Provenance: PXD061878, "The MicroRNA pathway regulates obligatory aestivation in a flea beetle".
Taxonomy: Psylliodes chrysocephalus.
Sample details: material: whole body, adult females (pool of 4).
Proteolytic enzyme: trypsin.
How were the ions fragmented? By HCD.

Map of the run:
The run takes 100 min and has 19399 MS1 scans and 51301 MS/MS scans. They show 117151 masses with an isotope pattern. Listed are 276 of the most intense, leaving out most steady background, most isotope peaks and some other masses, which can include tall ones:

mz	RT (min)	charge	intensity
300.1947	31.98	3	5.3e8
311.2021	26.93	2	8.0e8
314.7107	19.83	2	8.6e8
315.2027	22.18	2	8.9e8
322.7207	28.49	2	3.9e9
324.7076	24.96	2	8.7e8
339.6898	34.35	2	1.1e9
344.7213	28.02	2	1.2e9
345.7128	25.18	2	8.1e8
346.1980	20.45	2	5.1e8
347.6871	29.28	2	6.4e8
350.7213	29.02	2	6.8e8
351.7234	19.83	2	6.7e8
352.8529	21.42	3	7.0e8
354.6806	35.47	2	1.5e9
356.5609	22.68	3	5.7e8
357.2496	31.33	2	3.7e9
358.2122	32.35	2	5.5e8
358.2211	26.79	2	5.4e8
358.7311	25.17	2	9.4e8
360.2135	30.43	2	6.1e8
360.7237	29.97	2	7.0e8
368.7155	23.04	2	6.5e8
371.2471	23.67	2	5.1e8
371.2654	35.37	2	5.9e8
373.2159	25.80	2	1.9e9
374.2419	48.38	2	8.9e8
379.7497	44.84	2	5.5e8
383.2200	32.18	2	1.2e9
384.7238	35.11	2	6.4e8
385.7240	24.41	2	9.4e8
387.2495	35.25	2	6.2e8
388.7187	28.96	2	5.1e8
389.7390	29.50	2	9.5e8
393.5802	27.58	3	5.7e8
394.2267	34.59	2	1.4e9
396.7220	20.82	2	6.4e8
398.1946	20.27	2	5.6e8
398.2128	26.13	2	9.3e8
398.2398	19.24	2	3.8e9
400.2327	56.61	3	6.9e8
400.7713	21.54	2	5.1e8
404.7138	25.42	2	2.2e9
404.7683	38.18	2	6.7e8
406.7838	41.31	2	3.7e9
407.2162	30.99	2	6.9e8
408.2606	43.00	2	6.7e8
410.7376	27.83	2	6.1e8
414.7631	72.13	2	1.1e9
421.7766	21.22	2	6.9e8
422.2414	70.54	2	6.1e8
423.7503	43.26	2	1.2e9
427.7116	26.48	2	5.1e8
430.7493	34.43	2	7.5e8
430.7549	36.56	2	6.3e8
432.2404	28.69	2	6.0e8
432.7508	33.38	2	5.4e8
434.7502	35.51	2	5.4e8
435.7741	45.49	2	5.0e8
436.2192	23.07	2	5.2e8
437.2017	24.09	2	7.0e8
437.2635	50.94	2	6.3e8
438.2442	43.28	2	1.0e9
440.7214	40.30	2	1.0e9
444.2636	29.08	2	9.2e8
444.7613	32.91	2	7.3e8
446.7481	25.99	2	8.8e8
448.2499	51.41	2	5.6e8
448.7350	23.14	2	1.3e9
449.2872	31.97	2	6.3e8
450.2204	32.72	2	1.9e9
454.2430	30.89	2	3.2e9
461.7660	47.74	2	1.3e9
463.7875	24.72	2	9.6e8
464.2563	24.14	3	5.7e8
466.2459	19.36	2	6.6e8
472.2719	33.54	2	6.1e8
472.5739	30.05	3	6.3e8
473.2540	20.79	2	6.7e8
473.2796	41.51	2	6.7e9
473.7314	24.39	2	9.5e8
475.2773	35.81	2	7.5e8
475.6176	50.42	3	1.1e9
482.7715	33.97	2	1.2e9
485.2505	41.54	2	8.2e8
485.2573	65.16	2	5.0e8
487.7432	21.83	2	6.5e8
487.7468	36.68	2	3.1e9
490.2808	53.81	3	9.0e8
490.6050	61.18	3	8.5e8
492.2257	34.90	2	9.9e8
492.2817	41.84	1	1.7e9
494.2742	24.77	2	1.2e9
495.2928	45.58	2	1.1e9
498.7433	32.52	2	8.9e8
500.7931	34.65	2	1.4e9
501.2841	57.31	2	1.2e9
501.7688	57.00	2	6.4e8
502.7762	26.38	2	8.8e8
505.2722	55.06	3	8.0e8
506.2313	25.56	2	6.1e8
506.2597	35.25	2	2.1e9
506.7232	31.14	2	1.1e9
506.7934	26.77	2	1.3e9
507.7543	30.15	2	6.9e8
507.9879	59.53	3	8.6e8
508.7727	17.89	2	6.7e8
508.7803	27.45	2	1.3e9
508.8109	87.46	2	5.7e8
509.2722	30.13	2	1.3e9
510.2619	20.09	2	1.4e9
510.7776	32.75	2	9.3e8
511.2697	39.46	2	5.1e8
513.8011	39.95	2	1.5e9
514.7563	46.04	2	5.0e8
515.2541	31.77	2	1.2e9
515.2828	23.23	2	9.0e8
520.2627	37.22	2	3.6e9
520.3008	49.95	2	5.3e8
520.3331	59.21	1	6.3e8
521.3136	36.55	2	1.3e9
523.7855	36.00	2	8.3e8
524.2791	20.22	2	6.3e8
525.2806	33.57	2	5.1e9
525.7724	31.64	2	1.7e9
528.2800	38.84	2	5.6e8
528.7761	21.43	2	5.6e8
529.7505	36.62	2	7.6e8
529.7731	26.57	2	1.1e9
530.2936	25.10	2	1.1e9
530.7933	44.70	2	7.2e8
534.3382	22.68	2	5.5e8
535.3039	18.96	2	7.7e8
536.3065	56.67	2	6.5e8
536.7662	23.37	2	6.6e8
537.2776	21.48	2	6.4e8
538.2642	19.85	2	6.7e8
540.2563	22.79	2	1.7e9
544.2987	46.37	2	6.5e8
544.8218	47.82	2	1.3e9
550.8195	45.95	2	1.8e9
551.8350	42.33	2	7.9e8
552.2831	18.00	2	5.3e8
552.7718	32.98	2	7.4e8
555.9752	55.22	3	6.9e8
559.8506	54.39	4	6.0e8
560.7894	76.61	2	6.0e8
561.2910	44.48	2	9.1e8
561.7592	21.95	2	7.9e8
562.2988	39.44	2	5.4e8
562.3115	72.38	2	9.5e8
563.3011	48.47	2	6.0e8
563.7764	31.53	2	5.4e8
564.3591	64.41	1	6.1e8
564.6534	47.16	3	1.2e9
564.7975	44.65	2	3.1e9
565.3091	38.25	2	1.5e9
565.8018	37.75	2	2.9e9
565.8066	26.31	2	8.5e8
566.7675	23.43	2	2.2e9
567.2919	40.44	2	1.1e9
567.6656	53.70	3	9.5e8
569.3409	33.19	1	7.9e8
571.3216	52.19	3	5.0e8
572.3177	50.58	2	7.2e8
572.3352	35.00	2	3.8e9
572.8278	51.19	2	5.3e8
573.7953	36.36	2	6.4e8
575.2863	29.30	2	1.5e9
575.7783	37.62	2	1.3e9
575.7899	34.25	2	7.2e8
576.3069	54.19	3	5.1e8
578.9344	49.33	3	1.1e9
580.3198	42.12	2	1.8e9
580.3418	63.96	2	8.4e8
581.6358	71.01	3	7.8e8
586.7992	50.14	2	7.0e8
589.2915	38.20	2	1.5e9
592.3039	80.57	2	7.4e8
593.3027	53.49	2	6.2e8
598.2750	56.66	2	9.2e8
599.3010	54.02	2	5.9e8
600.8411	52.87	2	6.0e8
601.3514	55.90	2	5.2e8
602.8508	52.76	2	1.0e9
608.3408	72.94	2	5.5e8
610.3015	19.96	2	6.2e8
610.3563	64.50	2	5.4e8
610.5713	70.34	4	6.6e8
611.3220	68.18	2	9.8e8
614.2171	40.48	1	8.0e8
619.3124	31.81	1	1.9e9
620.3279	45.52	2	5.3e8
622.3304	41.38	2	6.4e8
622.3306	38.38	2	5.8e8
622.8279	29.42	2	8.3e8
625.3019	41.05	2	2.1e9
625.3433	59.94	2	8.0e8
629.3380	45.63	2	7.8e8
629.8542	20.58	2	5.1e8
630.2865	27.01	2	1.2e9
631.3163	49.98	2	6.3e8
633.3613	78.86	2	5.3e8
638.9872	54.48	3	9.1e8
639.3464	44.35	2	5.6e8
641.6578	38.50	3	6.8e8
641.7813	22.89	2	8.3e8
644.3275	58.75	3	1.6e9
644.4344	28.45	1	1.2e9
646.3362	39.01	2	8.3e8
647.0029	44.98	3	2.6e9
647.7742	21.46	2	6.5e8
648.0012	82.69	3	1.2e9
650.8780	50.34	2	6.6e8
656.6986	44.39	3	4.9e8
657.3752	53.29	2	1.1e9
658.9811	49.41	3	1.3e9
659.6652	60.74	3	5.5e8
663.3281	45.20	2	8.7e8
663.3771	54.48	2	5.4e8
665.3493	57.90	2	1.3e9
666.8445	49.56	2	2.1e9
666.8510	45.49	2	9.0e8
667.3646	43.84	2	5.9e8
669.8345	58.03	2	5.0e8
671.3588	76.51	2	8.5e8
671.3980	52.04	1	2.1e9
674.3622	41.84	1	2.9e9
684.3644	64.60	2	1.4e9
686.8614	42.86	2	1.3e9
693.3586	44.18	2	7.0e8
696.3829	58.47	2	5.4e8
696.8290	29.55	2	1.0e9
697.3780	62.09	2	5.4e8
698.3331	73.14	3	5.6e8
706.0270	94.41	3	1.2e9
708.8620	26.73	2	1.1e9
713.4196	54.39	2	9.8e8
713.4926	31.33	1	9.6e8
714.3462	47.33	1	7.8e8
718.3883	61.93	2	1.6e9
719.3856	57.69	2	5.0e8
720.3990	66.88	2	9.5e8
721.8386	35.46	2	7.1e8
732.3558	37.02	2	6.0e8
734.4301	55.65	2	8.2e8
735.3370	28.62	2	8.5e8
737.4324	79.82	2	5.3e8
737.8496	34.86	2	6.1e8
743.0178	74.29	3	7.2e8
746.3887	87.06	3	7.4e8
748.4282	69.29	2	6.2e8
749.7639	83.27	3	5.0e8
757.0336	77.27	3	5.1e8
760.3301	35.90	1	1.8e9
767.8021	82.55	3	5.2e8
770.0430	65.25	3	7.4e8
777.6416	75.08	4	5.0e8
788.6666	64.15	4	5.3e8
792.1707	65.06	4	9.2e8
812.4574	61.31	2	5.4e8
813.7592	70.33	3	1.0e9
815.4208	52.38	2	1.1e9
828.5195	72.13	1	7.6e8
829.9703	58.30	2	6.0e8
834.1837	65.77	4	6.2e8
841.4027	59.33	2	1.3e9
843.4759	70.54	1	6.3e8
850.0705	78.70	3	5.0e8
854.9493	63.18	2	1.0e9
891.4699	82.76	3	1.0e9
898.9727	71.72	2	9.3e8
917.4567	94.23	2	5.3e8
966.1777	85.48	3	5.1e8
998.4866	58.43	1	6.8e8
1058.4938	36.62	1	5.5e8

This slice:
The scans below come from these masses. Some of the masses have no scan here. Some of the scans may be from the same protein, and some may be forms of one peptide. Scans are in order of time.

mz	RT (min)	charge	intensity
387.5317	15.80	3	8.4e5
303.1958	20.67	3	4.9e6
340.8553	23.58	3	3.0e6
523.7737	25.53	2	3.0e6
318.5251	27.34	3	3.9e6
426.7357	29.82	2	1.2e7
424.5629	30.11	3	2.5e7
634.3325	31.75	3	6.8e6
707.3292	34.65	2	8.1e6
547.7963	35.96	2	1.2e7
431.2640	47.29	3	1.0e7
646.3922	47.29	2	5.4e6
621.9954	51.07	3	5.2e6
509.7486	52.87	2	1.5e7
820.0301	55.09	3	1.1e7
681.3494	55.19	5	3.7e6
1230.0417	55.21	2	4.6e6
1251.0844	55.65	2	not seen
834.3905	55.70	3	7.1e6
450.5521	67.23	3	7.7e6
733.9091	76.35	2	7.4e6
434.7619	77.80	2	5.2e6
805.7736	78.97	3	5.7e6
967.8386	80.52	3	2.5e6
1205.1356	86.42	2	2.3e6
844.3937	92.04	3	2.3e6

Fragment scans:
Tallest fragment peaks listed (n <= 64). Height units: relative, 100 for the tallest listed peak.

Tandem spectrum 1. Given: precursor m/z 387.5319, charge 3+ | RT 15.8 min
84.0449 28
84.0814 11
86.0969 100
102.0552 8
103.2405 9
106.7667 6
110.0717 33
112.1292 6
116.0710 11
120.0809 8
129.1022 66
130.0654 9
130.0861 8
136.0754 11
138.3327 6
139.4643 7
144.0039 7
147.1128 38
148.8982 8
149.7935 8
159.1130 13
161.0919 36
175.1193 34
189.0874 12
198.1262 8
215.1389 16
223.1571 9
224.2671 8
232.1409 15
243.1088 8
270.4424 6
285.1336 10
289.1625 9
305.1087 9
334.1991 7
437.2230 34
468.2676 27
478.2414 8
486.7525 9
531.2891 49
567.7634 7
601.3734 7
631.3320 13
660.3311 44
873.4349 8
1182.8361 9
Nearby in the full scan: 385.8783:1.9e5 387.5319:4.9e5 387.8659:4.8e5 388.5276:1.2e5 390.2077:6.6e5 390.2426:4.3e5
Fragment matches: {"84.0449": "imm(Q-NH3)", "110.0717": "imm(H)", "136.0754": "imm(Y)", "161.0919": "a2", "175.1193": "y1", "189.0874": "b2", "232.1409": "y2", "437.2230": "y7 2+", "468.2676": "y4", "478.2414": "y8-NH3 2+", "486.7525": "y8 2+", "631.3320": "y5", "873.4349": "y7"}
Peptide: TSVNQYHVGR
Match probability: 99%
Runners-up: -
From: Transglutaminase-like domain-containing protein (PSYICH_LOCUS9563, A0A9P0CZB0)

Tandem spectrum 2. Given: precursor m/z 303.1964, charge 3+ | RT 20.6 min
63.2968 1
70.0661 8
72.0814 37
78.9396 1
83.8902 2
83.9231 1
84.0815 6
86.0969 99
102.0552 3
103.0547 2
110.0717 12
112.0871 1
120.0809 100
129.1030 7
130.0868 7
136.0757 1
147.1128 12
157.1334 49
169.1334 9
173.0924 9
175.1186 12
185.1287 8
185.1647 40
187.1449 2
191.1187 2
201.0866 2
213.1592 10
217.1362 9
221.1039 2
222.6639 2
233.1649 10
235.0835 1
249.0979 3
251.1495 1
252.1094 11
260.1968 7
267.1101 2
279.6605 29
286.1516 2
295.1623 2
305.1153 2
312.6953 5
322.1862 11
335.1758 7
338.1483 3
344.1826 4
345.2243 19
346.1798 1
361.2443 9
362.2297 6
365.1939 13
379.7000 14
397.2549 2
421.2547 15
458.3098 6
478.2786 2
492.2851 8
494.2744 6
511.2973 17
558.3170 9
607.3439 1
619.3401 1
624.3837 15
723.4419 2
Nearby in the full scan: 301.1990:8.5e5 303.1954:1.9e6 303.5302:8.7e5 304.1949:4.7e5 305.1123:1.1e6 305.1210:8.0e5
Fragment matches: {"72.0814": "imm(V)", "84.0815": "imm(K-NH3)", "86.0969": "imm(L/I)", "110.0717": "imm(H)", "129.1030": "y1-H2O", "130.0868": "y1-NH3", "147.1128": "y1", "157.1334": "a2", "185.1287": "b2", "185.1647": "internal LV-CO", "213.1592": "internal LV", "251.1495": "internal HL", "252.1094": "internal NH", "260.1968": "y2", "312.6953": "y5 2+", "362.2297": "y6 2+", "365.1939": "internal INH", "397.2549": "y3", "478.2786": "internal INHL", "494.2744": "y4-NH3", "511.2973": "y4", "624.3837": "y5"}
Peptide: ALVINHLK
Match probability: 99%
Runners-up: -
From: Phosphoserine phosphatase (PSYICH_LOCUS497, A0A9P0CCH7)

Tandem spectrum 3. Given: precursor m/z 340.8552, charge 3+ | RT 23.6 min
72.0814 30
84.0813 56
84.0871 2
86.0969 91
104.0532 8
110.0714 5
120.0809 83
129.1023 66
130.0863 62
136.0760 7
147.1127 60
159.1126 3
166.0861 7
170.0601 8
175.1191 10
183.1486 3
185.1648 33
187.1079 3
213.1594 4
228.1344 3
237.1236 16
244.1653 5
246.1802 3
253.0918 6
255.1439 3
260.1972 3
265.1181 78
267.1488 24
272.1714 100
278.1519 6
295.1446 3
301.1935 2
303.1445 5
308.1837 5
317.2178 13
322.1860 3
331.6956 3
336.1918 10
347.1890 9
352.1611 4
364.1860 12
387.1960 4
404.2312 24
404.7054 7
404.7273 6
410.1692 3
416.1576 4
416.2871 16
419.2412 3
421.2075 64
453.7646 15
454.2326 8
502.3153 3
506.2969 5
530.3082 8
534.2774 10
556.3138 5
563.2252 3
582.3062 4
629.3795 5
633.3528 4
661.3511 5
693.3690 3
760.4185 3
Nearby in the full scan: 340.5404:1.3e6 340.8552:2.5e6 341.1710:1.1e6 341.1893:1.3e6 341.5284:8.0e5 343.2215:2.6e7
Fragment matches: {"72.0814": "imm(V)", "84.0813": "imm(K-NH3)", "86.0969": "imm(L/I)", "110.0714": "imm(H)", "120.0809": "imm(F)", "129.1023": "y1-H2O", "130.0863": "y1-NH3", "136.0760": "imm(Y)", "147.1127": "y1", "185.1648": "a2", "213.1594": "b2", "246.1802": "y2", "347.1890": "y5 2+", "352.1611": "internal VDH", "404.7054": "y6 2+", "416.1576": "internal DHY", "454.2326": "y7 2+", "556.3138": "y4", "563.2252": "internal DHYF", "693.3690": "y5"}
Peptide: LVDHYFVK
Match probability: 99%
Runners-up: -
From: Transglutaminase-like domain-containing protein (PSYICH_LOCUS9563, A0A9P0CZB0)

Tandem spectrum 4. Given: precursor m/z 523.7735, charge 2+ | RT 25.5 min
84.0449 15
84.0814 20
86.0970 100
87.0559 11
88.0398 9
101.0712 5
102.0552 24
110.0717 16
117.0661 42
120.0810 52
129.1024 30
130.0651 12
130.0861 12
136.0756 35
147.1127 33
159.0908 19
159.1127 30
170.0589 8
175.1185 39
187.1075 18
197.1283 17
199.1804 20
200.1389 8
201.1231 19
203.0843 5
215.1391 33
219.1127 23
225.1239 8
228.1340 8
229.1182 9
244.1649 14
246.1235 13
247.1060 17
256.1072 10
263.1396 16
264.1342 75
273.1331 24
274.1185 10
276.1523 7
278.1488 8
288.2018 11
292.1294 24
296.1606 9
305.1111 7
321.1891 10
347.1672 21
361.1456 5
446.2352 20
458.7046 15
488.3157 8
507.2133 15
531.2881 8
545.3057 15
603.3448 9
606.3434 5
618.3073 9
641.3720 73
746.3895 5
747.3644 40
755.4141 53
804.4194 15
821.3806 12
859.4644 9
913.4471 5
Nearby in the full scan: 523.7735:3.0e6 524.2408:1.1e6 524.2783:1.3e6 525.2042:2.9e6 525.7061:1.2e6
Fragment matches: {"84.0449": "imm(E-H2O)", "86.0970": "imm(L/I)", "87.0559": "imm(N)", "88.0398": "imm(D)", "102.0552": "a1", "175.1185": "y1", "215.1391": "a2", "225.1239": "b2-H2O", "288.2018": "y2", "488.3157": "y4", "603.3448": "y5", "804.4194": "y7"}
Peptide: EISNDSLIR
Match probability: 70%
Runners-up: SLDLDVQEK (prob. 5%); anything else (prob. 25%)
More than one sequence is compatible with the scan.
From: RAP domain-containing protein (PSYICH_LOCUS1534, A0A9P0CDY4), if the peptide is right

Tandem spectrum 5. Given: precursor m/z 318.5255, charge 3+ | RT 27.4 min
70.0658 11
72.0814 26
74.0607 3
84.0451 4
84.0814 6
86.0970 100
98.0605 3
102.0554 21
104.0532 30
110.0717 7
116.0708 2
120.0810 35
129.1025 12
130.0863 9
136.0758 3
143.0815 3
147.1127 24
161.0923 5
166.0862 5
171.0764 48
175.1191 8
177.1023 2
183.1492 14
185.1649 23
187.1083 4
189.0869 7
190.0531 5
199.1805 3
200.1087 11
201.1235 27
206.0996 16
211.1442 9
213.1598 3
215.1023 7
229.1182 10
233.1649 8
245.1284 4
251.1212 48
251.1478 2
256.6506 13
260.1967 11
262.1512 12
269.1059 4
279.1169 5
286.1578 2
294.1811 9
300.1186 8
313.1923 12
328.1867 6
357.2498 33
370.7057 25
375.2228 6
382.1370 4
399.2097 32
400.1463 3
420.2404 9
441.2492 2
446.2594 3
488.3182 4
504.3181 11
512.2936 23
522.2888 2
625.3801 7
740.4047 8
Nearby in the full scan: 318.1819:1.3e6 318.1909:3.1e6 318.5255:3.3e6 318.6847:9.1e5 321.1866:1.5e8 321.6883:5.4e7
Fragment matches: {"72.0814": "imm(V)", "86.0970": "imm(L/I)", "110.0717": "imm(H)", "175.1191": "y1", "185.1649": "a2", "200.1087": "y3 2+", "213.1598": "b2", "256.6506": "y4 2+", "262.1512": "y2", "313.1923": "y5 2+", "328.1867": "b3", "370.7057": "y6 2+", "399.2097": "y3", "420.2404": "y7 2+", "512.2936": "y4", "625.3801": "y5", "740.4047": "y6"}
Peptide: LVDLLHSR via the M+1 peak
Match probability: 99%
Runners-up: -
From: Phosphoserine phosphatase (PSYICH_LOCUS497, A0A9P0CCH7)

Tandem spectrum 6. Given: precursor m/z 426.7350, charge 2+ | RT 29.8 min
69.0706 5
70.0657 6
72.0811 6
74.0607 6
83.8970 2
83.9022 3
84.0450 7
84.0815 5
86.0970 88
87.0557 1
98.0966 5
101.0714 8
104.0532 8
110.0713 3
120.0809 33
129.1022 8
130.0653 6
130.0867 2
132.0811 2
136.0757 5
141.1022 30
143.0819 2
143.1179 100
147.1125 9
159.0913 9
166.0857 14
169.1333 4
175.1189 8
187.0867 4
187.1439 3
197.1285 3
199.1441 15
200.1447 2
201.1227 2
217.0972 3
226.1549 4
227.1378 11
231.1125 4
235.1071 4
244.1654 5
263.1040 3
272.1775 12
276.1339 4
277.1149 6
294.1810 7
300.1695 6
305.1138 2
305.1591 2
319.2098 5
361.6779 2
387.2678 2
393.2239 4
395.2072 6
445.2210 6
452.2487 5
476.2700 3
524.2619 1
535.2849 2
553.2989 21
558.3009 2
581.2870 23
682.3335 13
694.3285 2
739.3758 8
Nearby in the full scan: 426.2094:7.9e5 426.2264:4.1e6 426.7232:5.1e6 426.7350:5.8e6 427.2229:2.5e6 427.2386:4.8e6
Fragment matches: {"74.0607": "imm(T)", "84.0815": "imm(K-NH3)", "86.0970": "imm(L/I)", "120.0809": "imm(F)", "129.1022": "y1-H2O", "130.0867": "y1-NH3", "147.1125": "y1", "159.0913": "imm(W)", "272.1775": "a2", "294.1810": "y2", "300.1695": "b2", "361.6779": "y6-NH3 2+", "452.2487": "y4", "535.2849": "y5-H2O", "553.2989": "y5", "739.3758": "y6"}
Peptide: IWTGTFK
Match probability: 98%
Runners-up: -
From: Transglutaminase-like domain-containing protein (PSYICH_LOCUS9563, A0A9P0CZB0)

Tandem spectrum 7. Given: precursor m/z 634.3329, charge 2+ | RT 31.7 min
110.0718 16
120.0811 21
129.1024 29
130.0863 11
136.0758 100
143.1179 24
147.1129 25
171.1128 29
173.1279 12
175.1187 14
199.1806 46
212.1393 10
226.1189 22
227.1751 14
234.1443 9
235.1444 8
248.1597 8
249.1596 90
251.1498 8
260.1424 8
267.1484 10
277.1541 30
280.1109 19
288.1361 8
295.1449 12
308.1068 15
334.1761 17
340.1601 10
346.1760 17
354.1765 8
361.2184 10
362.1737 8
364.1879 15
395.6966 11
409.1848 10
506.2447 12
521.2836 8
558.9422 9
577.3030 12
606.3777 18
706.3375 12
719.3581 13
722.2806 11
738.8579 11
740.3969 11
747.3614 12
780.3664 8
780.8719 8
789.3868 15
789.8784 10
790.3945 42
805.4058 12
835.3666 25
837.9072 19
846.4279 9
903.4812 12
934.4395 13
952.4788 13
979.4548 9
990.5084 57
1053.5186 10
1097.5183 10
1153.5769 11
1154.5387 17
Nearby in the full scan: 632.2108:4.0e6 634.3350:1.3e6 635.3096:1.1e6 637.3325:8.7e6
Fragment matches: {"129.1024": "y1-H2O", "130.0863": "y1-NH3", "136.0758": "imm(Y)", "147.1129": "y1", "248.1597": "y2", "249.1596": "a2", "277.1541": "b2", "346.1760": "b3-H2O", "364.1879": "b3", "395.6966": "y7 2+", "506.2447": "y4", "719.3581": "y6", "790.3945": "y7", "903.4812": "y8", "990.5084": "y9", "1153.5769": "y10"}
Peptide: IYSIANVEETK via the M+1 peak
Match probability: 99%
Runners-up: -
From: Transglutaminase-like domain-containing protein (PSYICH_LOCUS9563, A0A9P0CZB0)

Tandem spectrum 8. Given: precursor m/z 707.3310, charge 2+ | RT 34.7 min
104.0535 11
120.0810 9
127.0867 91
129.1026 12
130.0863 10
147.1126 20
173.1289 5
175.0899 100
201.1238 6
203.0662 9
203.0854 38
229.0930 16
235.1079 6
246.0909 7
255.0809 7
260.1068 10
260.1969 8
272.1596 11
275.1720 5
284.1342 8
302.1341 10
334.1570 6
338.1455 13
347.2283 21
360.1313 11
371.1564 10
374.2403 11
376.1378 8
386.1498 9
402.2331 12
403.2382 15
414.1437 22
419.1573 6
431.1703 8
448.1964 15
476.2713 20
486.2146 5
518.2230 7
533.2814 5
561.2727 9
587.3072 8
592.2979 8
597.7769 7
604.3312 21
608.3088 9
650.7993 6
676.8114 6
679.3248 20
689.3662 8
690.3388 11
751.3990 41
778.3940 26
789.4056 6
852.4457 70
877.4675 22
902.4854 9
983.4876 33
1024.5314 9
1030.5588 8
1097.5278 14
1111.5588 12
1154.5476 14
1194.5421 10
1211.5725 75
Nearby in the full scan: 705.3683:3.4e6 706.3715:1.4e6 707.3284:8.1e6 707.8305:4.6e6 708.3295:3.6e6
Fragment matches: {"104.0535": "imm(M)", "120.0810": "imm(F)", "129.1026": "y1-H2O", "130.0863": "y1-NH3", "147.1126": "y1", "173.1289": "internal SL-CO", "175.0899": "a2", "201.1238": "internal SL", "203.0854": "b2", "229.0930": "internal GGN", "246.0909": "internal NM", "260.1068": "b3", "260.1969": "y2", "347.2283": "y3", "360.1313": "internal MGGN", "414.1437": "b5-NH3", "431.1703": "b5", "476.2713": "y4", "587.3072": "y5-NH3", "597.7769": "y11-NH3 2+", "604.3312": "y5", "751.3990": "y6", "852.4457": "y7", "983.4876": "y8", "1097.5278": "y9", "1154.5476": "y10", "1194.5421": "y11-NH3", "1211.5725": "y11"}
Peptide: AMGGNMTFQESLK
Match probability: 99%
Runners-up: -
From: Phosphoserine phosphatase (PSYICH_LOCUS497, A0A9P0CCH7)

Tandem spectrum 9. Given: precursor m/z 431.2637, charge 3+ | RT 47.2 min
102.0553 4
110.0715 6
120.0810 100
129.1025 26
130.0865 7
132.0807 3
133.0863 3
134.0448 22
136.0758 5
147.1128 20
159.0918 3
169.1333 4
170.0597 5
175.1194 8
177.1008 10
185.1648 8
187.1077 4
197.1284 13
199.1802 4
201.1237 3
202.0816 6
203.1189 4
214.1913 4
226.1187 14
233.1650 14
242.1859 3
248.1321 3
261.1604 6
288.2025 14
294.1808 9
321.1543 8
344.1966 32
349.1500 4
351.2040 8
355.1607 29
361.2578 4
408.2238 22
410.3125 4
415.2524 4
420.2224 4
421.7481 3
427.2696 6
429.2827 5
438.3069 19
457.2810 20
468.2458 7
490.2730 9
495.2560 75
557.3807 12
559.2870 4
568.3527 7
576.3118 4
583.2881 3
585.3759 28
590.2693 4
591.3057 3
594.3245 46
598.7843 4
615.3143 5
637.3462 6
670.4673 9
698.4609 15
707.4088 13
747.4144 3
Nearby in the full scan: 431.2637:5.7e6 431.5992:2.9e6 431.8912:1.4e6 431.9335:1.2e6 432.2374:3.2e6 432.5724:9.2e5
Fragment matches: {"120.0810": "imm(F)", "129.1025": "y1-H2O", "130.0865": "y1-NH3", "147.1128": "y1", "169.1333": "internal PV-CO", "187.1077": "internal VS", "197.1284": "internal PV", "202.0816": "internal SGG", "214.1913": "a2", "233.1650": "internal FL-CO", "242.1859": "b2", "248.1321": "y5 2+", "261.1604": "internal FL", "294.1808": "y2", "344.1966": "internal PVF", "349.1500": "internal SGGF", "351.2040": "y3", "408.2238": "y4", "410.3125": "a4", "438.3069": "b4", "457.2810": "internal IPVF", "495.2560": "y5", "557.3807": "a5", "568.3527": "b5-NH3", "576.3118": "y6-H2O", "585.3759": "b5", "594.3245": "y6", "670.4673": "a6", "698.4609": "b6", "707.4088": "y7"}
Peptide: KIPVFLVSGGFK
Match probability: 99%
Runners-up: -
From: Phosphoserine phosphatase (PSYICH_LOCUS497, A0A9P0CCH7)

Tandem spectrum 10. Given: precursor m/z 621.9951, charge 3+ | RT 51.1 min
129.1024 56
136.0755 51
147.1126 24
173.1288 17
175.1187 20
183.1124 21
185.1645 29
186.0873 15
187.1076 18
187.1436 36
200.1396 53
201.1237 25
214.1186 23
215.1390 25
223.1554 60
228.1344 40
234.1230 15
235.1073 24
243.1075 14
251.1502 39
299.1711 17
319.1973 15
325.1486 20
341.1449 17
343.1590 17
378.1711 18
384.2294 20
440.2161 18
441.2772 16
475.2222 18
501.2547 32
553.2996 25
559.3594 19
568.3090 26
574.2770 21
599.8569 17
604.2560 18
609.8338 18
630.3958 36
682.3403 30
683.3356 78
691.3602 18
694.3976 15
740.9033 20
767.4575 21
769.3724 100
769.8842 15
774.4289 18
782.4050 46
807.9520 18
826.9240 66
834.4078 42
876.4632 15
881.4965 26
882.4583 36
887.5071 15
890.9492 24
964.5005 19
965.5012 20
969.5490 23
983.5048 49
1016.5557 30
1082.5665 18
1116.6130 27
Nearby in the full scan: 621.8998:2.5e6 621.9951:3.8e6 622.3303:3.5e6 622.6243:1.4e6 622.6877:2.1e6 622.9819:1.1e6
Fragment matches: {"129.1024": "y1-H2O", "147.1126": "y1", "187.1076": "a2", "200.1396": "y2-H2O", "201.1237": "y2-NH3", "319.1973": "y3", "325.1486": "internal NEV-H2O", "341.1449": "internal PNE", "343.1590": "internal NEV", "440.2161": "internal PNEV", "553.2996": "y5", "682.3403": "y6", "683.3356": "b6", "769.3724": "y7", "782.4050": "b7", "882.4583": "y8", "964.5005": "b9-H2O", "965.5012": "b9-NH3", "983.5048": "y9", "1082.5665": "y10"}
Peptide: DVKPNEVVTLSESFTAK
Match probability: 99%
Runners-up: -
From: Transglutaminase-like domain-containing protein (PSYICH_LOCUS9563, A0A9P0CZB0)
Probably mixed in: HINIATVFTTHATLLGR, charge 3, m/z 622.35; its peaks: y1 175.1187, b2 251.1502, y5 559.3594, y6 630.3958, y7 767.4575, y9 969.5490, y10 1116.6130

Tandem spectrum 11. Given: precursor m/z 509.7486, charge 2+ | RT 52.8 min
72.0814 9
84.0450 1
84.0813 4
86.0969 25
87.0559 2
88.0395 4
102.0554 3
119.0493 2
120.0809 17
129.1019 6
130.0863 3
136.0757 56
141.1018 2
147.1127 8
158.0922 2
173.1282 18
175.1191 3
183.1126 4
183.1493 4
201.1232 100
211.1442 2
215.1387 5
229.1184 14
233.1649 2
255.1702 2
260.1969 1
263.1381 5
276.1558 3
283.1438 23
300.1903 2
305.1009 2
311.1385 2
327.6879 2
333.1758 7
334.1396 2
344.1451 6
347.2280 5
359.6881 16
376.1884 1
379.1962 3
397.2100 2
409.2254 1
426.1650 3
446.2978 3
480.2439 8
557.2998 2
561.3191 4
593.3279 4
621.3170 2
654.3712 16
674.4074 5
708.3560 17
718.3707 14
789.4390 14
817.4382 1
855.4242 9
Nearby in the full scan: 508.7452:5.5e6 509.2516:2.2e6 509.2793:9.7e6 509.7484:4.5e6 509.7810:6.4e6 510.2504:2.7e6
Fragment matches: {"84.0450": "imm(E-H2O)", "84.0813": "imm(K-NH3)", "86.0969": "imm(L/I)", "88.0395": "imm(D)", "102.0554": "imm(E)", "120.0809": "imm(F)", "129.1019": "y1-H2O", "130.0863": "y1-NH3", "136.0757": "imm(Y)", "147.1127": "y1", "276.1558": "y2", "283.1438": "a2", "311.1385": "b2", "333.1758": "y3", "334.1396": "internal FGE", "376.1884": "internal FDI", "426.1650": "b3", "480.2439": "y4", "593.3279": "y5", "708.3560": "y6", "855.4242": "y7"}
Peptide: YFDIFGEK
Match probability: 99%
Runners-up: -
From: Transglutaminase-like domain-containing protein (PSYICH_LOCUS9563, A0A9P0CZB0)
Probably mixed in: DLDLDVSIK, charge 2, m/z 509.28; its peaks: b2 229.1184, y2 260.1969, b3 344.1451, y3 347.2280, y4 446.2978, y5 561.3191, y6 674.4074, y7 789.4390

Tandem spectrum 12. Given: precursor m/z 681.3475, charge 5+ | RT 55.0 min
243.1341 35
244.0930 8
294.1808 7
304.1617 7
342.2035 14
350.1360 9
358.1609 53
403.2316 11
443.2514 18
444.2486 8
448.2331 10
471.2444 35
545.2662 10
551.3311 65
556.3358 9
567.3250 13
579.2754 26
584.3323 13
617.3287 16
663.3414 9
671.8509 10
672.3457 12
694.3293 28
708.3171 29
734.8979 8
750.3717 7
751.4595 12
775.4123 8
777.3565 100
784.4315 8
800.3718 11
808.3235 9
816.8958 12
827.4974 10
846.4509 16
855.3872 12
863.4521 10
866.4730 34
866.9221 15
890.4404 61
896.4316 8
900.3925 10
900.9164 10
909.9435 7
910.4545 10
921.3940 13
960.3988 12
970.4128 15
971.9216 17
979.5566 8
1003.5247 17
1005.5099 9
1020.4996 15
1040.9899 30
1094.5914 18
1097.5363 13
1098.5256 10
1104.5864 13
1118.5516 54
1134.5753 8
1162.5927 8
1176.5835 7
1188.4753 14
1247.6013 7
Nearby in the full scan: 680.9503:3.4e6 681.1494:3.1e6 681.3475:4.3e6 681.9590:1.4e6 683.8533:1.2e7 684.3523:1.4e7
Fragment matches: {"342.2035": "internal DLL", "350.1360": "internal SFD", "403.2316": "y11 3+", "551.3311": "y5", "694.3293": "b18 3+", "750.3717": "b6", "816.8958": "b14 2+", "863.4521": "b7", "866.4730": "y8", "909.9435": "b16 2+", "979.5566": "y9", "1040.9899": "b18 2+", "1094.5914": "y10", "1097.5363": "b19 2+"}
Peptide: AQHIYHLPNKGEEDVSFDLLDIDTVPLGHK via the M+2 peak
Match probability: 90%
Runners-up: -
From: Transglutaminase-like domain-containing protein (PSYICH_LOCUS9563, A0A9P0CZB0)

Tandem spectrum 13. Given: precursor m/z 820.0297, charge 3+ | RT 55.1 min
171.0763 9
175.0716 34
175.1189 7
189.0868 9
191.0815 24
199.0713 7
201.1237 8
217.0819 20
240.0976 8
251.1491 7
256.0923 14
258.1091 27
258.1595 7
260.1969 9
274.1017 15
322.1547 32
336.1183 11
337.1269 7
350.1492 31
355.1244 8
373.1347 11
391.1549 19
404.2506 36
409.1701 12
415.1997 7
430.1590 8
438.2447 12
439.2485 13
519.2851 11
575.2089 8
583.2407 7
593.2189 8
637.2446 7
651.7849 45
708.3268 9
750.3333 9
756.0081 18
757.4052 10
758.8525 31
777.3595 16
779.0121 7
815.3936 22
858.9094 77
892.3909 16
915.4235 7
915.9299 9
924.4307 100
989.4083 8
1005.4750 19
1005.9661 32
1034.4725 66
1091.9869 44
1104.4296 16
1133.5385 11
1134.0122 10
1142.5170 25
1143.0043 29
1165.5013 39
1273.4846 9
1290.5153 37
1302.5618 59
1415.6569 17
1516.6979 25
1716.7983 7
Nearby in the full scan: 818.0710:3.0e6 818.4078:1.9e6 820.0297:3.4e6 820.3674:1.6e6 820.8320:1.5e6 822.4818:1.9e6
Fragment matches: {"171.0763": "internal ST-H2O", "175.0716": "b2", "189.0868": "internal ST", "199.0713": "internal TD-H2O", "201.1237": "internal SI", "217.0819": "internal TD", "251.1491": "internal IH", "256.0923": "internal TDG-H2O", "258.1091": "b3-H2O", "260.1969": "y2", "274.1017": "internal TDG", "336.1183": "internal DGY", "373.1347": "b4-H2O", "404.2506": "y4", "430.1590": "b5-H2O", "593.2189": "b6-H2O", "651.7849": "y11 2+", "708.3268": "y12 2+", "750.3333": "y13-NH3 2+", "758.8525": "y13 2+", "777.3595": "y7", "815.3936": "y14 2+", "858.9094": "y15 2+", "892.3909": "y8", "915.4235": "y16-H2O 2+", "915.9299": "y16-H2O 2+ isotope", "924.4307": "y16 2+", "1005.4750": "y9", "1005.9661": "y17 2+", "1034.4725": "y18 2+", "1091.9869": "y19 2+", "1142.5170": "y20 2+", "1165.5013": "y10", "1302.5618": "y11", "1415.6569": "y12", "1516.6979": "y13", "1716.7983": "y15"}
Peptide: SSTDGYMSITIHC[Carbamidomethyl]LDEEDGSLK
Match probability: 99%
Runners-up: -
From: Uncharacterized protein (PSYICH_LOCUS240, A0A9P0C900)

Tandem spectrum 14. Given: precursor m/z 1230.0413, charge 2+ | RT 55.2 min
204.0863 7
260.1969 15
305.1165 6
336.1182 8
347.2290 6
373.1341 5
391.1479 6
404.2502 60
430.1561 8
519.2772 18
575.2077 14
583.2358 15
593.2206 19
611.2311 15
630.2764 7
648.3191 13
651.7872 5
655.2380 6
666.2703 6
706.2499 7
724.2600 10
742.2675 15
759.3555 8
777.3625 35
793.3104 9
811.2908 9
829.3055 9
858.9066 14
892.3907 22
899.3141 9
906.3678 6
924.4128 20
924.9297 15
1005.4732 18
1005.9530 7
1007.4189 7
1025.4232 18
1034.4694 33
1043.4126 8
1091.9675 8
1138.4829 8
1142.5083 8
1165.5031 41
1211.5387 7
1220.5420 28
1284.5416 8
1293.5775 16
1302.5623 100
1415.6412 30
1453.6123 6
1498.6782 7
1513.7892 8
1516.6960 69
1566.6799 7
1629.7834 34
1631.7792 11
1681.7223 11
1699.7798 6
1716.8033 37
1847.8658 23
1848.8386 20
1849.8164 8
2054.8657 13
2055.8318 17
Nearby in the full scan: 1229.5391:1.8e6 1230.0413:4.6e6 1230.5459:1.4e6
Fragment matches: {"260.1969": "y2", "336.1182": "internal DGY", "347.2290": "y3", "373.1341": "b4-H2O", "391.1479": "b4", "404.2502": "y4", "430.1561": "b5-H2O", "519.2772": "y5", "583.2358": "a6", "593.2206": "b6-H2O", "611.2311": "b6", "648.3191": "y6", "651.7872": "y11 2+", "724.2600": "b7-H2O", "742.2675": "b7", "759.3555": "y7-H2O", "777.3625": "y7", "811.2908": "b8-H2O", "829.3055": "b8", "858.9066": "y15 2+", "892.3907": "y8", "1005.4732": "y9", "1005.9530": "y17 2+", "1025.4232": "b10-H2O", "1034.4694": "y18 2+", "1142.5083": "y20 2+", "1165.5031": "y10", "1220.5420": "precursor-H2O 2+", "1284.5416": "y11-H2O", "1293.5775": "b12", "1302.5623": "y11", "1415.6412": "y12", "1453.6123": "b13", "1498.6782": "y13-H2O", "1516.6960": "y13", "1566.6799": "b14", "1629.7834": "y14", "1681.7223": "b15", "1699.7798": "y15-NH3", "1716.8033": "y15", "1847.8658": "y16"}
Peptide: SSTDGYMSITIHC[Carbamidomethyl]LDEEDGSLK via the M+1 peak
Match probability: 99%
Runners-up: -
From: Uncharacterized protein (PSYICH_LOCUS240, A0A9P0C900)

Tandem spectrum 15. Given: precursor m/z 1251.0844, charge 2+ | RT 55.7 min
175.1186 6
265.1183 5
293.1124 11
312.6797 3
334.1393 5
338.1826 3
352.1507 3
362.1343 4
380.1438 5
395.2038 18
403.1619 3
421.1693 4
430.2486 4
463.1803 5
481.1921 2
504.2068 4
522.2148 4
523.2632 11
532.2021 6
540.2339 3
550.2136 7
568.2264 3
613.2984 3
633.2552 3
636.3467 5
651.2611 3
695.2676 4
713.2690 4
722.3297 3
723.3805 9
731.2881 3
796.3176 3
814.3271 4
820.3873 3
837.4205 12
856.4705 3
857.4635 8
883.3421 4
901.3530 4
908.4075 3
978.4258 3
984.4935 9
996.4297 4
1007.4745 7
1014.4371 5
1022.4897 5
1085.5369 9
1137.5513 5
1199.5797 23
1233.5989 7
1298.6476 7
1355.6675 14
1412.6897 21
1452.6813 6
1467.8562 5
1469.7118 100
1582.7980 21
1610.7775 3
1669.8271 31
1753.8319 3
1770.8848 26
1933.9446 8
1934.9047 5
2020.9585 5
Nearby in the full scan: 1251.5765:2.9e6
Fragment matches: {"175.1186": "y1", "265.1183": "a2", "293.1124": "b2", "338.1826": "y2", "352.1507": "a3", "362.1343": "b3-H2O", "380.1438": "b3", "395.2038": "y3", "463.1803": "b4-H2O", "481.1921": "b4", "523.2632": "y4", "540.2339": "a5", "550.2136": "b5-H2O", "568.2264": "b5", "636.3467": "y5", "723.3805": "y6", "731.2881": "b6", "814.3271": "b7-H2O", "820.3873": "y7-NH3", "837.4205": "y7", "901.3530": "b8-H2O", "984.4935": "y8", "1014.4371": "b9-H2O", "1085.5369": "y9", "1199.5797": "y10", "1298.6476": "y11", "1355.6675": "y12", "1412.6897": "y13", "1452.6813": "y14-NH3", "1469.7118": "y14", "1582.7980": "y15", "1669.8271": "y16", "1770.8848": "y17", "1933.9446": "y18", "2020.9585": "y19"}
Peptide: YESTSYTSIGGGVNTFNSLQGYR
Match probability: 99%
Runners-up: -
From: Uncharacterized protein (PSYICH_LOCUS240, A0A9P0C900)

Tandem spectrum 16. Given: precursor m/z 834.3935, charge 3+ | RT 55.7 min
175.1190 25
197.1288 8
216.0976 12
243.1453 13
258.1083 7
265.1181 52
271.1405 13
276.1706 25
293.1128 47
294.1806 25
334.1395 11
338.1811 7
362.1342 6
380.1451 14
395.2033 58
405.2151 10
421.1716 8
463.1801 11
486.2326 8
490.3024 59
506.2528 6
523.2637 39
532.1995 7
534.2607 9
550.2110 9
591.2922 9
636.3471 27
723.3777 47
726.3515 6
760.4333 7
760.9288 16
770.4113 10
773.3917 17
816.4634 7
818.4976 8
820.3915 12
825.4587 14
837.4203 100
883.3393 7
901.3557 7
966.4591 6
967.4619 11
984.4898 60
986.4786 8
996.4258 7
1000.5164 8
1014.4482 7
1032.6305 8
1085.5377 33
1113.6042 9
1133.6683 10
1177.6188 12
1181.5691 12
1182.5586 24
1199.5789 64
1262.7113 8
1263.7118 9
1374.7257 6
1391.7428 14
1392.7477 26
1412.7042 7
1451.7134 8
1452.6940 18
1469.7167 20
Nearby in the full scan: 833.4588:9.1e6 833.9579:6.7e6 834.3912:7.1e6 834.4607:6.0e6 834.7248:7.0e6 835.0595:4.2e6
Same neutral mass as scan 15, at another charge and at about the same time. Recurring here: that scan's y4, y5, y6, y7, y8, y9, y10 and y14.
Fragment matches: {"175.1190": "y1", "216.0976": "internal NT", "265.1181": "a2", "271.1405": "internal GVN", "293.1128": "b2", "338.1811": "y2", "362.1342": "b3-H2O", "380.1451": "b3", "395.2033": "y3", "463.1801": "b4-H2O", "523.2637": "y4", "550.2110": "b5-H2O", "591.2922": "y10-H2O 2+", "636.3471": "y5", "723.3777": "y6", "726.3515": "y14-H2O 2+", "820.3915": "y7-NH3", "837.4203": "y7", "901.3557": "b8-H2O", "984.4898": "y8", "1014.4482": "b9-H2O", "1085.5377": "y9", "1181.5691": "y10-H2O", "1182.5586": "y10-NH3", "1199.5789": "y10", "1451.7134": "y14-H2O", "1452.6940": "y14-NH3", "1469.7167": "y14"}
Peptide: YESTSYTSIGGGVNTFNSLQGYR
Match probability: 99%
Runners-up: -
From: Uncharacterized protein (PSYICH_LOCUS240, A0A9P0C900)

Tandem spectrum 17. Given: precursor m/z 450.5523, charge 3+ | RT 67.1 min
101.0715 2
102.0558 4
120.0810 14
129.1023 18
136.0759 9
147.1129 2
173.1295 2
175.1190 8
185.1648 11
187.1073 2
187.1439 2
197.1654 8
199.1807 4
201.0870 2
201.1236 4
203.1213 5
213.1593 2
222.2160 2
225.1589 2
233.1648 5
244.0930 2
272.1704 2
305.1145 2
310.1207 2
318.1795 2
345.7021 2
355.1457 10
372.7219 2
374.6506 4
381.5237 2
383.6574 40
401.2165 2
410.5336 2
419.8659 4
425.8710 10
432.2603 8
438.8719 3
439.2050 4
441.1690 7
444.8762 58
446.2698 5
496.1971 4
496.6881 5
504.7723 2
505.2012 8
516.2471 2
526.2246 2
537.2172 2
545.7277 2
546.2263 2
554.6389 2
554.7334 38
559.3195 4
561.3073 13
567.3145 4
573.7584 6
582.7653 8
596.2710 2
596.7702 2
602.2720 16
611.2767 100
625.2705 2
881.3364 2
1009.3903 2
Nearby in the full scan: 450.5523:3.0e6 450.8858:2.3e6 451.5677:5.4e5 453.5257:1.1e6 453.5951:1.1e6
Fragment matches: no ion series assigned
Peptide: not identified

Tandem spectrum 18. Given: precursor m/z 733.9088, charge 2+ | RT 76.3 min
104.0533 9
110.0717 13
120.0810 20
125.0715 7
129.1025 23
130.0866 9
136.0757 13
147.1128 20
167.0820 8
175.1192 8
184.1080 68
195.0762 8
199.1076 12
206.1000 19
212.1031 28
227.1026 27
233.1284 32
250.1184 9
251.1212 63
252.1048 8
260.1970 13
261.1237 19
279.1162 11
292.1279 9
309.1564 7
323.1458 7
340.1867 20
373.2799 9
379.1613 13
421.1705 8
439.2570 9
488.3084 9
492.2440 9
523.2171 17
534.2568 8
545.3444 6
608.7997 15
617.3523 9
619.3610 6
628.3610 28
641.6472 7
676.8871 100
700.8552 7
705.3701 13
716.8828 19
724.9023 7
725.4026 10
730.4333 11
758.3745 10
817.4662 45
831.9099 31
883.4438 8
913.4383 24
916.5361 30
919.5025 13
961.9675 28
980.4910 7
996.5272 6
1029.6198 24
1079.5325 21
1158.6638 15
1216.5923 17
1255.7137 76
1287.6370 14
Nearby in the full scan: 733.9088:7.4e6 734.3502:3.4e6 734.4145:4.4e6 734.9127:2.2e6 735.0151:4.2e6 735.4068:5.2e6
Fragment matches: {"129.1025": "y1-H2O", "130.0866": "y1-NH3", "147.1128": "y1", "184.1080": "a2", "195.0762": "b2-NH3", "199.1076": "internal PE-CO", "212.1031": "b2", "227.1026": "internal PE", "260.1970": "y2", "292.1279": "b3-NH3", "309.1564": "b3", "340.1867": "internal PEL", "373.2799": "y3", "421.1705": "b4-NH3", "439.2570": "internal PELV", "488.3084": "y4", "534.2568": "b5-NH3", "617.3523": "y5", "619.3610": "y11-H2O 2+", "628.3610": "y11 2+", "676.8871": "y12 2+", "724.9023": "precursor-H2O 2+", "725.4026": "precursor-NH3 2+", "730.4333": "y6", "817.4662": "y7", "916.5361": "y8", "1029.6198": "y9", "1158.6638": "y10", "1255.7137": "y11"}
Peptide: NPPELVSLEDLLK
Match probability: 99%
Runners-up: -
From: Acireductone dioxygenase (PSYICH_LOCUS12705, A0A9P0GEC4)

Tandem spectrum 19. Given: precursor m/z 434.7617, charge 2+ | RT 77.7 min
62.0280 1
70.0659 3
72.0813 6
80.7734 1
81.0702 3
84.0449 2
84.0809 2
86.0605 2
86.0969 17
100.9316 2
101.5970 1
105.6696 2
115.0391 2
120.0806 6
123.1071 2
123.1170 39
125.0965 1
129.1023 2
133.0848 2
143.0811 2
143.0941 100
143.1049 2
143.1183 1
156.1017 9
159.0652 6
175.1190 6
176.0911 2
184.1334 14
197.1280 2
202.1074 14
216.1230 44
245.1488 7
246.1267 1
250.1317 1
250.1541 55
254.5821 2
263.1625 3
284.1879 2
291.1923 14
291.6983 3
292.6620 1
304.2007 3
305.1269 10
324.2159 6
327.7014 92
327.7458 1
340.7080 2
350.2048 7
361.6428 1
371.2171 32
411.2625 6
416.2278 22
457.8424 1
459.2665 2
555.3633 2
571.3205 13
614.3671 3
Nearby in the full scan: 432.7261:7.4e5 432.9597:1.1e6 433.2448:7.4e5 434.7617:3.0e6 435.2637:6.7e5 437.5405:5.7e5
Fragment matches: no ion series assigned
Peptide: no peptide assigned

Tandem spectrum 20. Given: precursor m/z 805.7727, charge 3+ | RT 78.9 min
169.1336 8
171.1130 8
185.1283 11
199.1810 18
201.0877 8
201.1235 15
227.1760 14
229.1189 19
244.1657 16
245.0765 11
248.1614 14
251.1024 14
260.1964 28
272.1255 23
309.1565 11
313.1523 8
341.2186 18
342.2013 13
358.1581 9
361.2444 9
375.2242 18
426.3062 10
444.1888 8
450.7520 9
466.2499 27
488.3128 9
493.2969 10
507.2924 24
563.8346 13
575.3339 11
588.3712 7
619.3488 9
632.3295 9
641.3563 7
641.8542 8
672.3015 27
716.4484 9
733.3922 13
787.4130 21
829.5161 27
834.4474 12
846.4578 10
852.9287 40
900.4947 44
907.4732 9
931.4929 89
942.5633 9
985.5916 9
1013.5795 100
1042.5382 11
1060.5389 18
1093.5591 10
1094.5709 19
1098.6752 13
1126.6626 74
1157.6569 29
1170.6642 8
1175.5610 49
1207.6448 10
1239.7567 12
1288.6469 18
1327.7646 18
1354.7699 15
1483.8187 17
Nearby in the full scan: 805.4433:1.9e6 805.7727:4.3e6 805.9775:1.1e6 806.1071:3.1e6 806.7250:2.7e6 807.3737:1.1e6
Fragment matches: {"185.1283": "b2", "199.1810": "internal LL-CO", "201.1235": "internal DL-CO", "227.1760": "internal LL", "229.1189": "internal DL", "245.0765": "internal DE", "260.1964": "y2", "313.1523": "internal PTN", "342.2013": "internal DLL", "375.2242": "y3", "444.1888": "internal PTNM", "450.7520": "b8 2+", "466.2499": "y8 2+", "488.3128": "y4", "507.2924": "b9 2+", "563.8346": "b10 2+", "575.3339": "b5", "619.3488": "y5", "672.3015": "internal PTNMLD", "733.3922": "y6", "787.4130": "b7", "834.4474": "y7", "900.4947": "b8", "931.4929": "y8", "1013.5795": "b9", "1060.5389": "y9", "1098.6752": "a10", "1126.6626": "b10", "1175.5610": "y10", "1239.7567": "b11", "1288.6469": "y11", "1354.7699": "b12", "1483.8187": "b13"}
Peptide: ALFSRPDLLLLDEPTNMLDIK via the M+1 peak
Match probability: 99%
Runners-up: -
From: ATP-binding cassette sub-family F member 3 (PSYICH_LOCUS12089, A0A9P0GGI9)

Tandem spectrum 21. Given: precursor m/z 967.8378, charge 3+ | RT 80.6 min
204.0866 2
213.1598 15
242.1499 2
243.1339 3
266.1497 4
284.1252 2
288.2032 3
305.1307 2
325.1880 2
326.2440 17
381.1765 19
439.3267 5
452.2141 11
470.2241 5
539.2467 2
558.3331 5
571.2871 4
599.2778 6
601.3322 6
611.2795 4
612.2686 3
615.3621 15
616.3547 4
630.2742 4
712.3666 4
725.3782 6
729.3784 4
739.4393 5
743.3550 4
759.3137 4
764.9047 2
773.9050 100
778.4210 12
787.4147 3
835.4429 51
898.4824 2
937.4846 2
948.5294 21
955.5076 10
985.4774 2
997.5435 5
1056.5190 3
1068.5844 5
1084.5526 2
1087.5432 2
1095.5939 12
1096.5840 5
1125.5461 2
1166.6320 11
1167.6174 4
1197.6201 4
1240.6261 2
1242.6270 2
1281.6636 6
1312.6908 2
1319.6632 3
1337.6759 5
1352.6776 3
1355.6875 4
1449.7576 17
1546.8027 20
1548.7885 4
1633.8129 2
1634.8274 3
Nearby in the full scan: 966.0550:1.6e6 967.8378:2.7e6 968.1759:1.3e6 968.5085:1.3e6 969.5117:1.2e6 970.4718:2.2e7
Fragment matches: {"213.1598": "b2", "243.1339": "internal LE", "266.1497": "internal PPA", "284.1252": "internal PAD", "288.2032": "y2", "326.2440": "b3", "381.1765": "internal PPAD", "439.3267": "b4", "452.2141": "internal PPADA", "558.3331": "y5", "615.3621": "y6", "725.3782": "y14 2+", "739.4393": "b8", "764.9047": "y15-H2O 2+", "773.9050": "y15 2+", "778.4210": "y7", "835.4429": "y8", "937.4846": "b10-H2O", "948.5294": "y9", "955.5076": "b10", "1068.5844": "b11", "1095.5939": "y10", "1166.6320": "y11", "1197.6201": "b12", "1281.6636": "y12", "1337.6759": "b14-H2O", "1352.6776": "y13", "1355.6875": "b14", "1449.7576": "y14", "1546.8027": "y15", "1633.8129": "y16", "1634.8274": "y16 isotope"}
Peptide: IVLIGDGATDLEASPPADAFIGYGGNVIR
Match probability: 99%
Runners-up: -
From: Phosphoserine phosphatase (PSYICH_LOCUS497, A0A9P0CCH7)

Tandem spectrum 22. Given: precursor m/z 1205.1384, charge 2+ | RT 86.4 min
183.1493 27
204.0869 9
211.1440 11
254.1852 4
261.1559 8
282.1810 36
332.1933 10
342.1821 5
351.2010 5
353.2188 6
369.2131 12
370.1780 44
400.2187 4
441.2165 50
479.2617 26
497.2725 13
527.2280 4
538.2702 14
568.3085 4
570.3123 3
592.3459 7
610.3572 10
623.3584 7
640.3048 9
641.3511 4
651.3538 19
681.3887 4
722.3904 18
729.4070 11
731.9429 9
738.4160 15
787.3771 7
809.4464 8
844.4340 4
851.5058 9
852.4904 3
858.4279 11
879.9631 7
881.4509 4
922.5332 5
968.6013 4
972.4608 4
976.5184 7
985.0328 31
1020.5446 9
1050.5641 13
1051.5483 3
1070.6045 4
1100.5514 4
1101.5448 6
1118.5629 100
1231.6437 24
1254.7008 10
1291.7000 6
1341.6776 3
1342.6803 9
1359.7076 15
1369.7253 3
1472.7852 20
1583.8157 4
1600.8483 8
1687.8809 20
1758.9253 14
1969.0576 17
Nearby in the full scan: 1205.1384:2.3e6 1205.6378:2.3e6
Fragment matches: {"183.1493": "internal PI-CO", "211.1440": "internal PI", "261.1559": "y2", "282.1810": "internal IAP", "332.1933": "y3", "342.1821": "a3", "353.2188": "internal APIA", "369.2131": "internal PIAS", "370.1780": "b3", "400.2187": "internal IASQ", "441.2165": "b4", "479.2617": "y4", "497.2725": "internal PIASQ", "527.2280": "internal PYEH", "538.2702": "b5", "592.3459": "y5", "610.3572": "internal PIASQL", "623.3584": "a6", "640.3048": "internal PYEHI", "651.3538": "b6", "722.3904": "b7", "729.4070": "y6", "787.3771": "internal PYEHIF", "879.9631": "y15 2+", "976.5184": "y17-NH3 2+", "985.0328": "y17 2+", "1020.5446": "y18 2+", "1050.5641": "b10", "1100.5514": "y9-H2O", "1101.5448": "y9-NH3", "1118.5629": "y9", "1231.6437": "y10", "1291.7000": "b12", "1342.6803": "y11-NH3", "1359.7076": "y11", "1472.7852": "y12", "1583.8157": "y13-NH3", "1600.8483": "y13", "1687.8809": "y14", "1758.9253": "y15", "1969.0576": "y17"}
Peptide: C[Pyro-carbamidomethyl]IIAPIASQLQIPYEHIFANK
Match probability: 70%
Runners-up: anything else (prob. 30%)
From: Phosphoserine phosphatase (PSYICH_LOCUS497, A0A9P0CCH7), if the peptide is right

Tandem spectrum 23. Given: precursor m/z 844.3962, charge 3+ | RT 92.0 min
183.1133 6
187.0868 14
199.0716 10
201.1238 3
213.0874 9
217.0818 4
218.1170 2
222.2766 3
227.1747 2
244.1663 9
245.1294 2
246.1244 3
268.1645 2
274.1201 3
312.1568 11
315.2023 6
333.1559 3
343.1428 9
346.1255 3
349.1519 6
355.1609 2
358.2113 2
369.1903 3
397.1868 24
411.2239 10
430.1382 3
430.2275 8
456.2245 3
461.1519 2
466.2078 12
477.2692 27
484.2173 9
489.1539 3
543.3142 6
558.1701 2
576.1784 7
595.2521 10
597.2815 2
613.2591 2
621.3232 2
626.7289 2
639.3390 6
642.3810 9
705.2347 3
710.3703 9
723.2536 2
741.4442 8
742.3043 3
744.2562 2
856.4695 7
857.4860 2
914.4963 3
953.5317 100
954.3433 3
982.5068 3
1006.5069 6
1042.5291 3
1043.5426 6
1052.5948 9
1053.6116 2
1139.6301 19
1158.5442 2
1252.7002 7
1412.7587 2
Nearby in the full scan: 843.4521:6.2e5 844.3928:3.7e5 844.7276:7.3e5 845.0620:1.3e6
Fragment matches: {"183.1133": "a2", "199.0716": "internal SE-H2O", "201.1238": "internal LS", "213.0874": "internal PD", "217.0818": "internal SE", "244.1663": "y2", "246.1244": "internal WS-CO", "274.1201": "internal WS", "312.1568": "internal VPD", "315.2023": "y3", "346.1255": "internal SEE", "369.1903": "a3", "397.1868": "b3", "411.2239": "internal VPDV", "430.2275": "y4", "456.2245": "a4", "461.1519": "internal SEED", "466.2078": "b4-H2O", "477.2692": "y9 2+", "484.2173": "b4", "543.3142": "y5", "595.2521": "b5-H2O", "613.2591": "b5", "642.3810": "y6", "741.4442": "y7", "742.3043": "b6", "856.4695": "y8", "953.5317": "y9", "954.3433": "b8-H2O", "1052.5948": "y10", "1139.6301": "y11", "1252.7002": "y12", "1412.7587": "y13"}
Peptide: [Gln->pyro-Glu]-QVWSEEDDFC[Carbamidomethyl]LSVPDVVIDAPK
Match probability: 99%
Runners-up: -
From: Transglutaminase-like domain-containing protein (PSYICH_LOCUS9563, A0A9P0CZB0)

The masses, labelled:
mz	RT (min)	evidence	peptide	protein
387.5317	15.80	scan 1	TSVNQYHVGR	Transglutaminase-like domain-containing protein (A0A9P0CZB0)
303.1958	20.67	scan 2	ALVINHLK	Phosphoserine phosphatase (A0A9P0CCH7)
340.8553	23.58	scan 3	LVDHYFVK	Transglutaminase-like domain-containing protein (A0A9P0CZB0)
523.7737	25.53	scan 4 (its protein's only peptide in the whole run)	EISNDSLIR (uncertain)	RAP domain-containing protein (A0A9P0CDY4), if the peptide is right (rests on one peptide)
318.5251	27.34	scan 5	LVDLLHSR via the M+1 peak	Phosphoserine phosphatase (A0A9P0CCH7)
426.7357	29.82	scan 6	IWTGTFK	Transglutaminase-like domain-containing protein (A0A9P0CZB0)
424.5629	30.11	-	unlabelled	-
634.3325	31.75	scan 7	IYSIANVEETK via the M+1 peak	Transglutaminase-like domain-containing protein (A0A9P0CZB0)
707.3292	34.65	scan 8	AMGGNMTFQESLK	Phosphoserine phosphatase (A0A9P0CCH7)
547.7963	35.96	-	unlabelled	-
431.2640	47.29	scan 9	KIPVFLVSGGFK	Phosphoserine phosphatase (A0A9P0CCH7)
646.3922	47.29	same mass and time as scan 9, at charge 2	KIPVFLVSGGFK	Phosphoserine phosphatase (A0A9P0CCH7)
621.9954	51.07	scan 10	DVKPNEVVTLSESFTAK	Transglutaminase-like domain-containing protein (A0A9P0CZB0)
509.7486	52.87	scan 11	YFDIFGEK	Transglutaminase-like domain-containing protein (A0A9P0CZB0)
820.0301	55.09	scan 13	SSTDGYMSITIHC[Carbamidomethyl]LDEEDGSLK	Uncharacterized protein (A0A9P0C900)
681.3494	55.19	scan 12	AQHIYHLPNKGEEDVSFDLLDIDTVPLGHK via the M+2 peak	Transglutaminase-like domain-containing protein (A0A9P0CZB0)
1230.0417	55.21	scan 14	SSTDGYMSITIHC[Carbamidomethyl]LDEEDGSLK via the M+1 peak	Uncharacterized protein (A0A9P0C900)
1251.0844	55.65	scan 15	YESTSYTSIGGGVNTFNSLQGYR	Uncharacterized protein (A0A9P0C900)
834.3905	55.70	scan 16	YESTSYTSIGGGVNTFNSLQGYR	Uncharacterized protein (A0A9P0C900)
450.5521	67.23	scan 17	unlabelled	-
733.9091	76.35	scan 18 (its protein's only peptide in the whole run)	NPPELVSLEDLLK	Acireductone dioxygenase (A0A9P0GEC4) (rests on one peptide)
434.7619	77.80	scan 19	unlabelled	-
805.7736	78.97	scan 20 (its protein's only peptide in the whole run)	ALFSRPDLLLLDEPTNMLDIK via the M+1 peak	ATP-binding cassette sub-family F member 3 (A0A9P0GGI9) (rests on one peptide)
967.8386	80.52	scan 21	IVLIGDGATDLEASPPADAFIGYGGNVIR	Phosphoserine phosphatase (A0A9P0CCH7)
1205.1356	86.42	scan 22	C[Pyro-carbamidomethyl]IIAPIASQLQIPYEHIFANK (uncertain)	Phosphoserine phosphatase (A0A9P0CCH7), if the peptide is right
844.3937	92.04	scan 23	[Gln->pyro-Glu]-QVWSEEDDFC[Carbamidomethyl]LSVPDVVIDAPK	Transglutaminase-like domain-containing protein (A0A9P0CZB0)

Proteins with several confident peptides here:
- Scans 1, 3, 6, 7, 10, 11, 12 and 23: 8 peptides of Transglutaminase-like domain-containing protein (PSYICH_LOCUS9563, A0A9P0CZB0). These scans cover residues 179-185, 321-328, 427-436, 484-513, 579-619 and 663-679 of its 707 residues.
- Scans 2, 5, 8, 9 and 21: 5 peptides of Phosphoserine phosphatase (PSYICH_LOCUS497, A0A9P0CCH7). These scans cover residues 49-61, 92-111, 157-164 and 172-200 of its 223 residues. Scan 22 may belong here too.
- Scans 13, 14, 15 and 16: 2 peptides of Uncharacterized protein (PSYICH_LOCUS240, A0A9P0C900). These scans cover residues 50-71 and 87-109 of its 119 residues.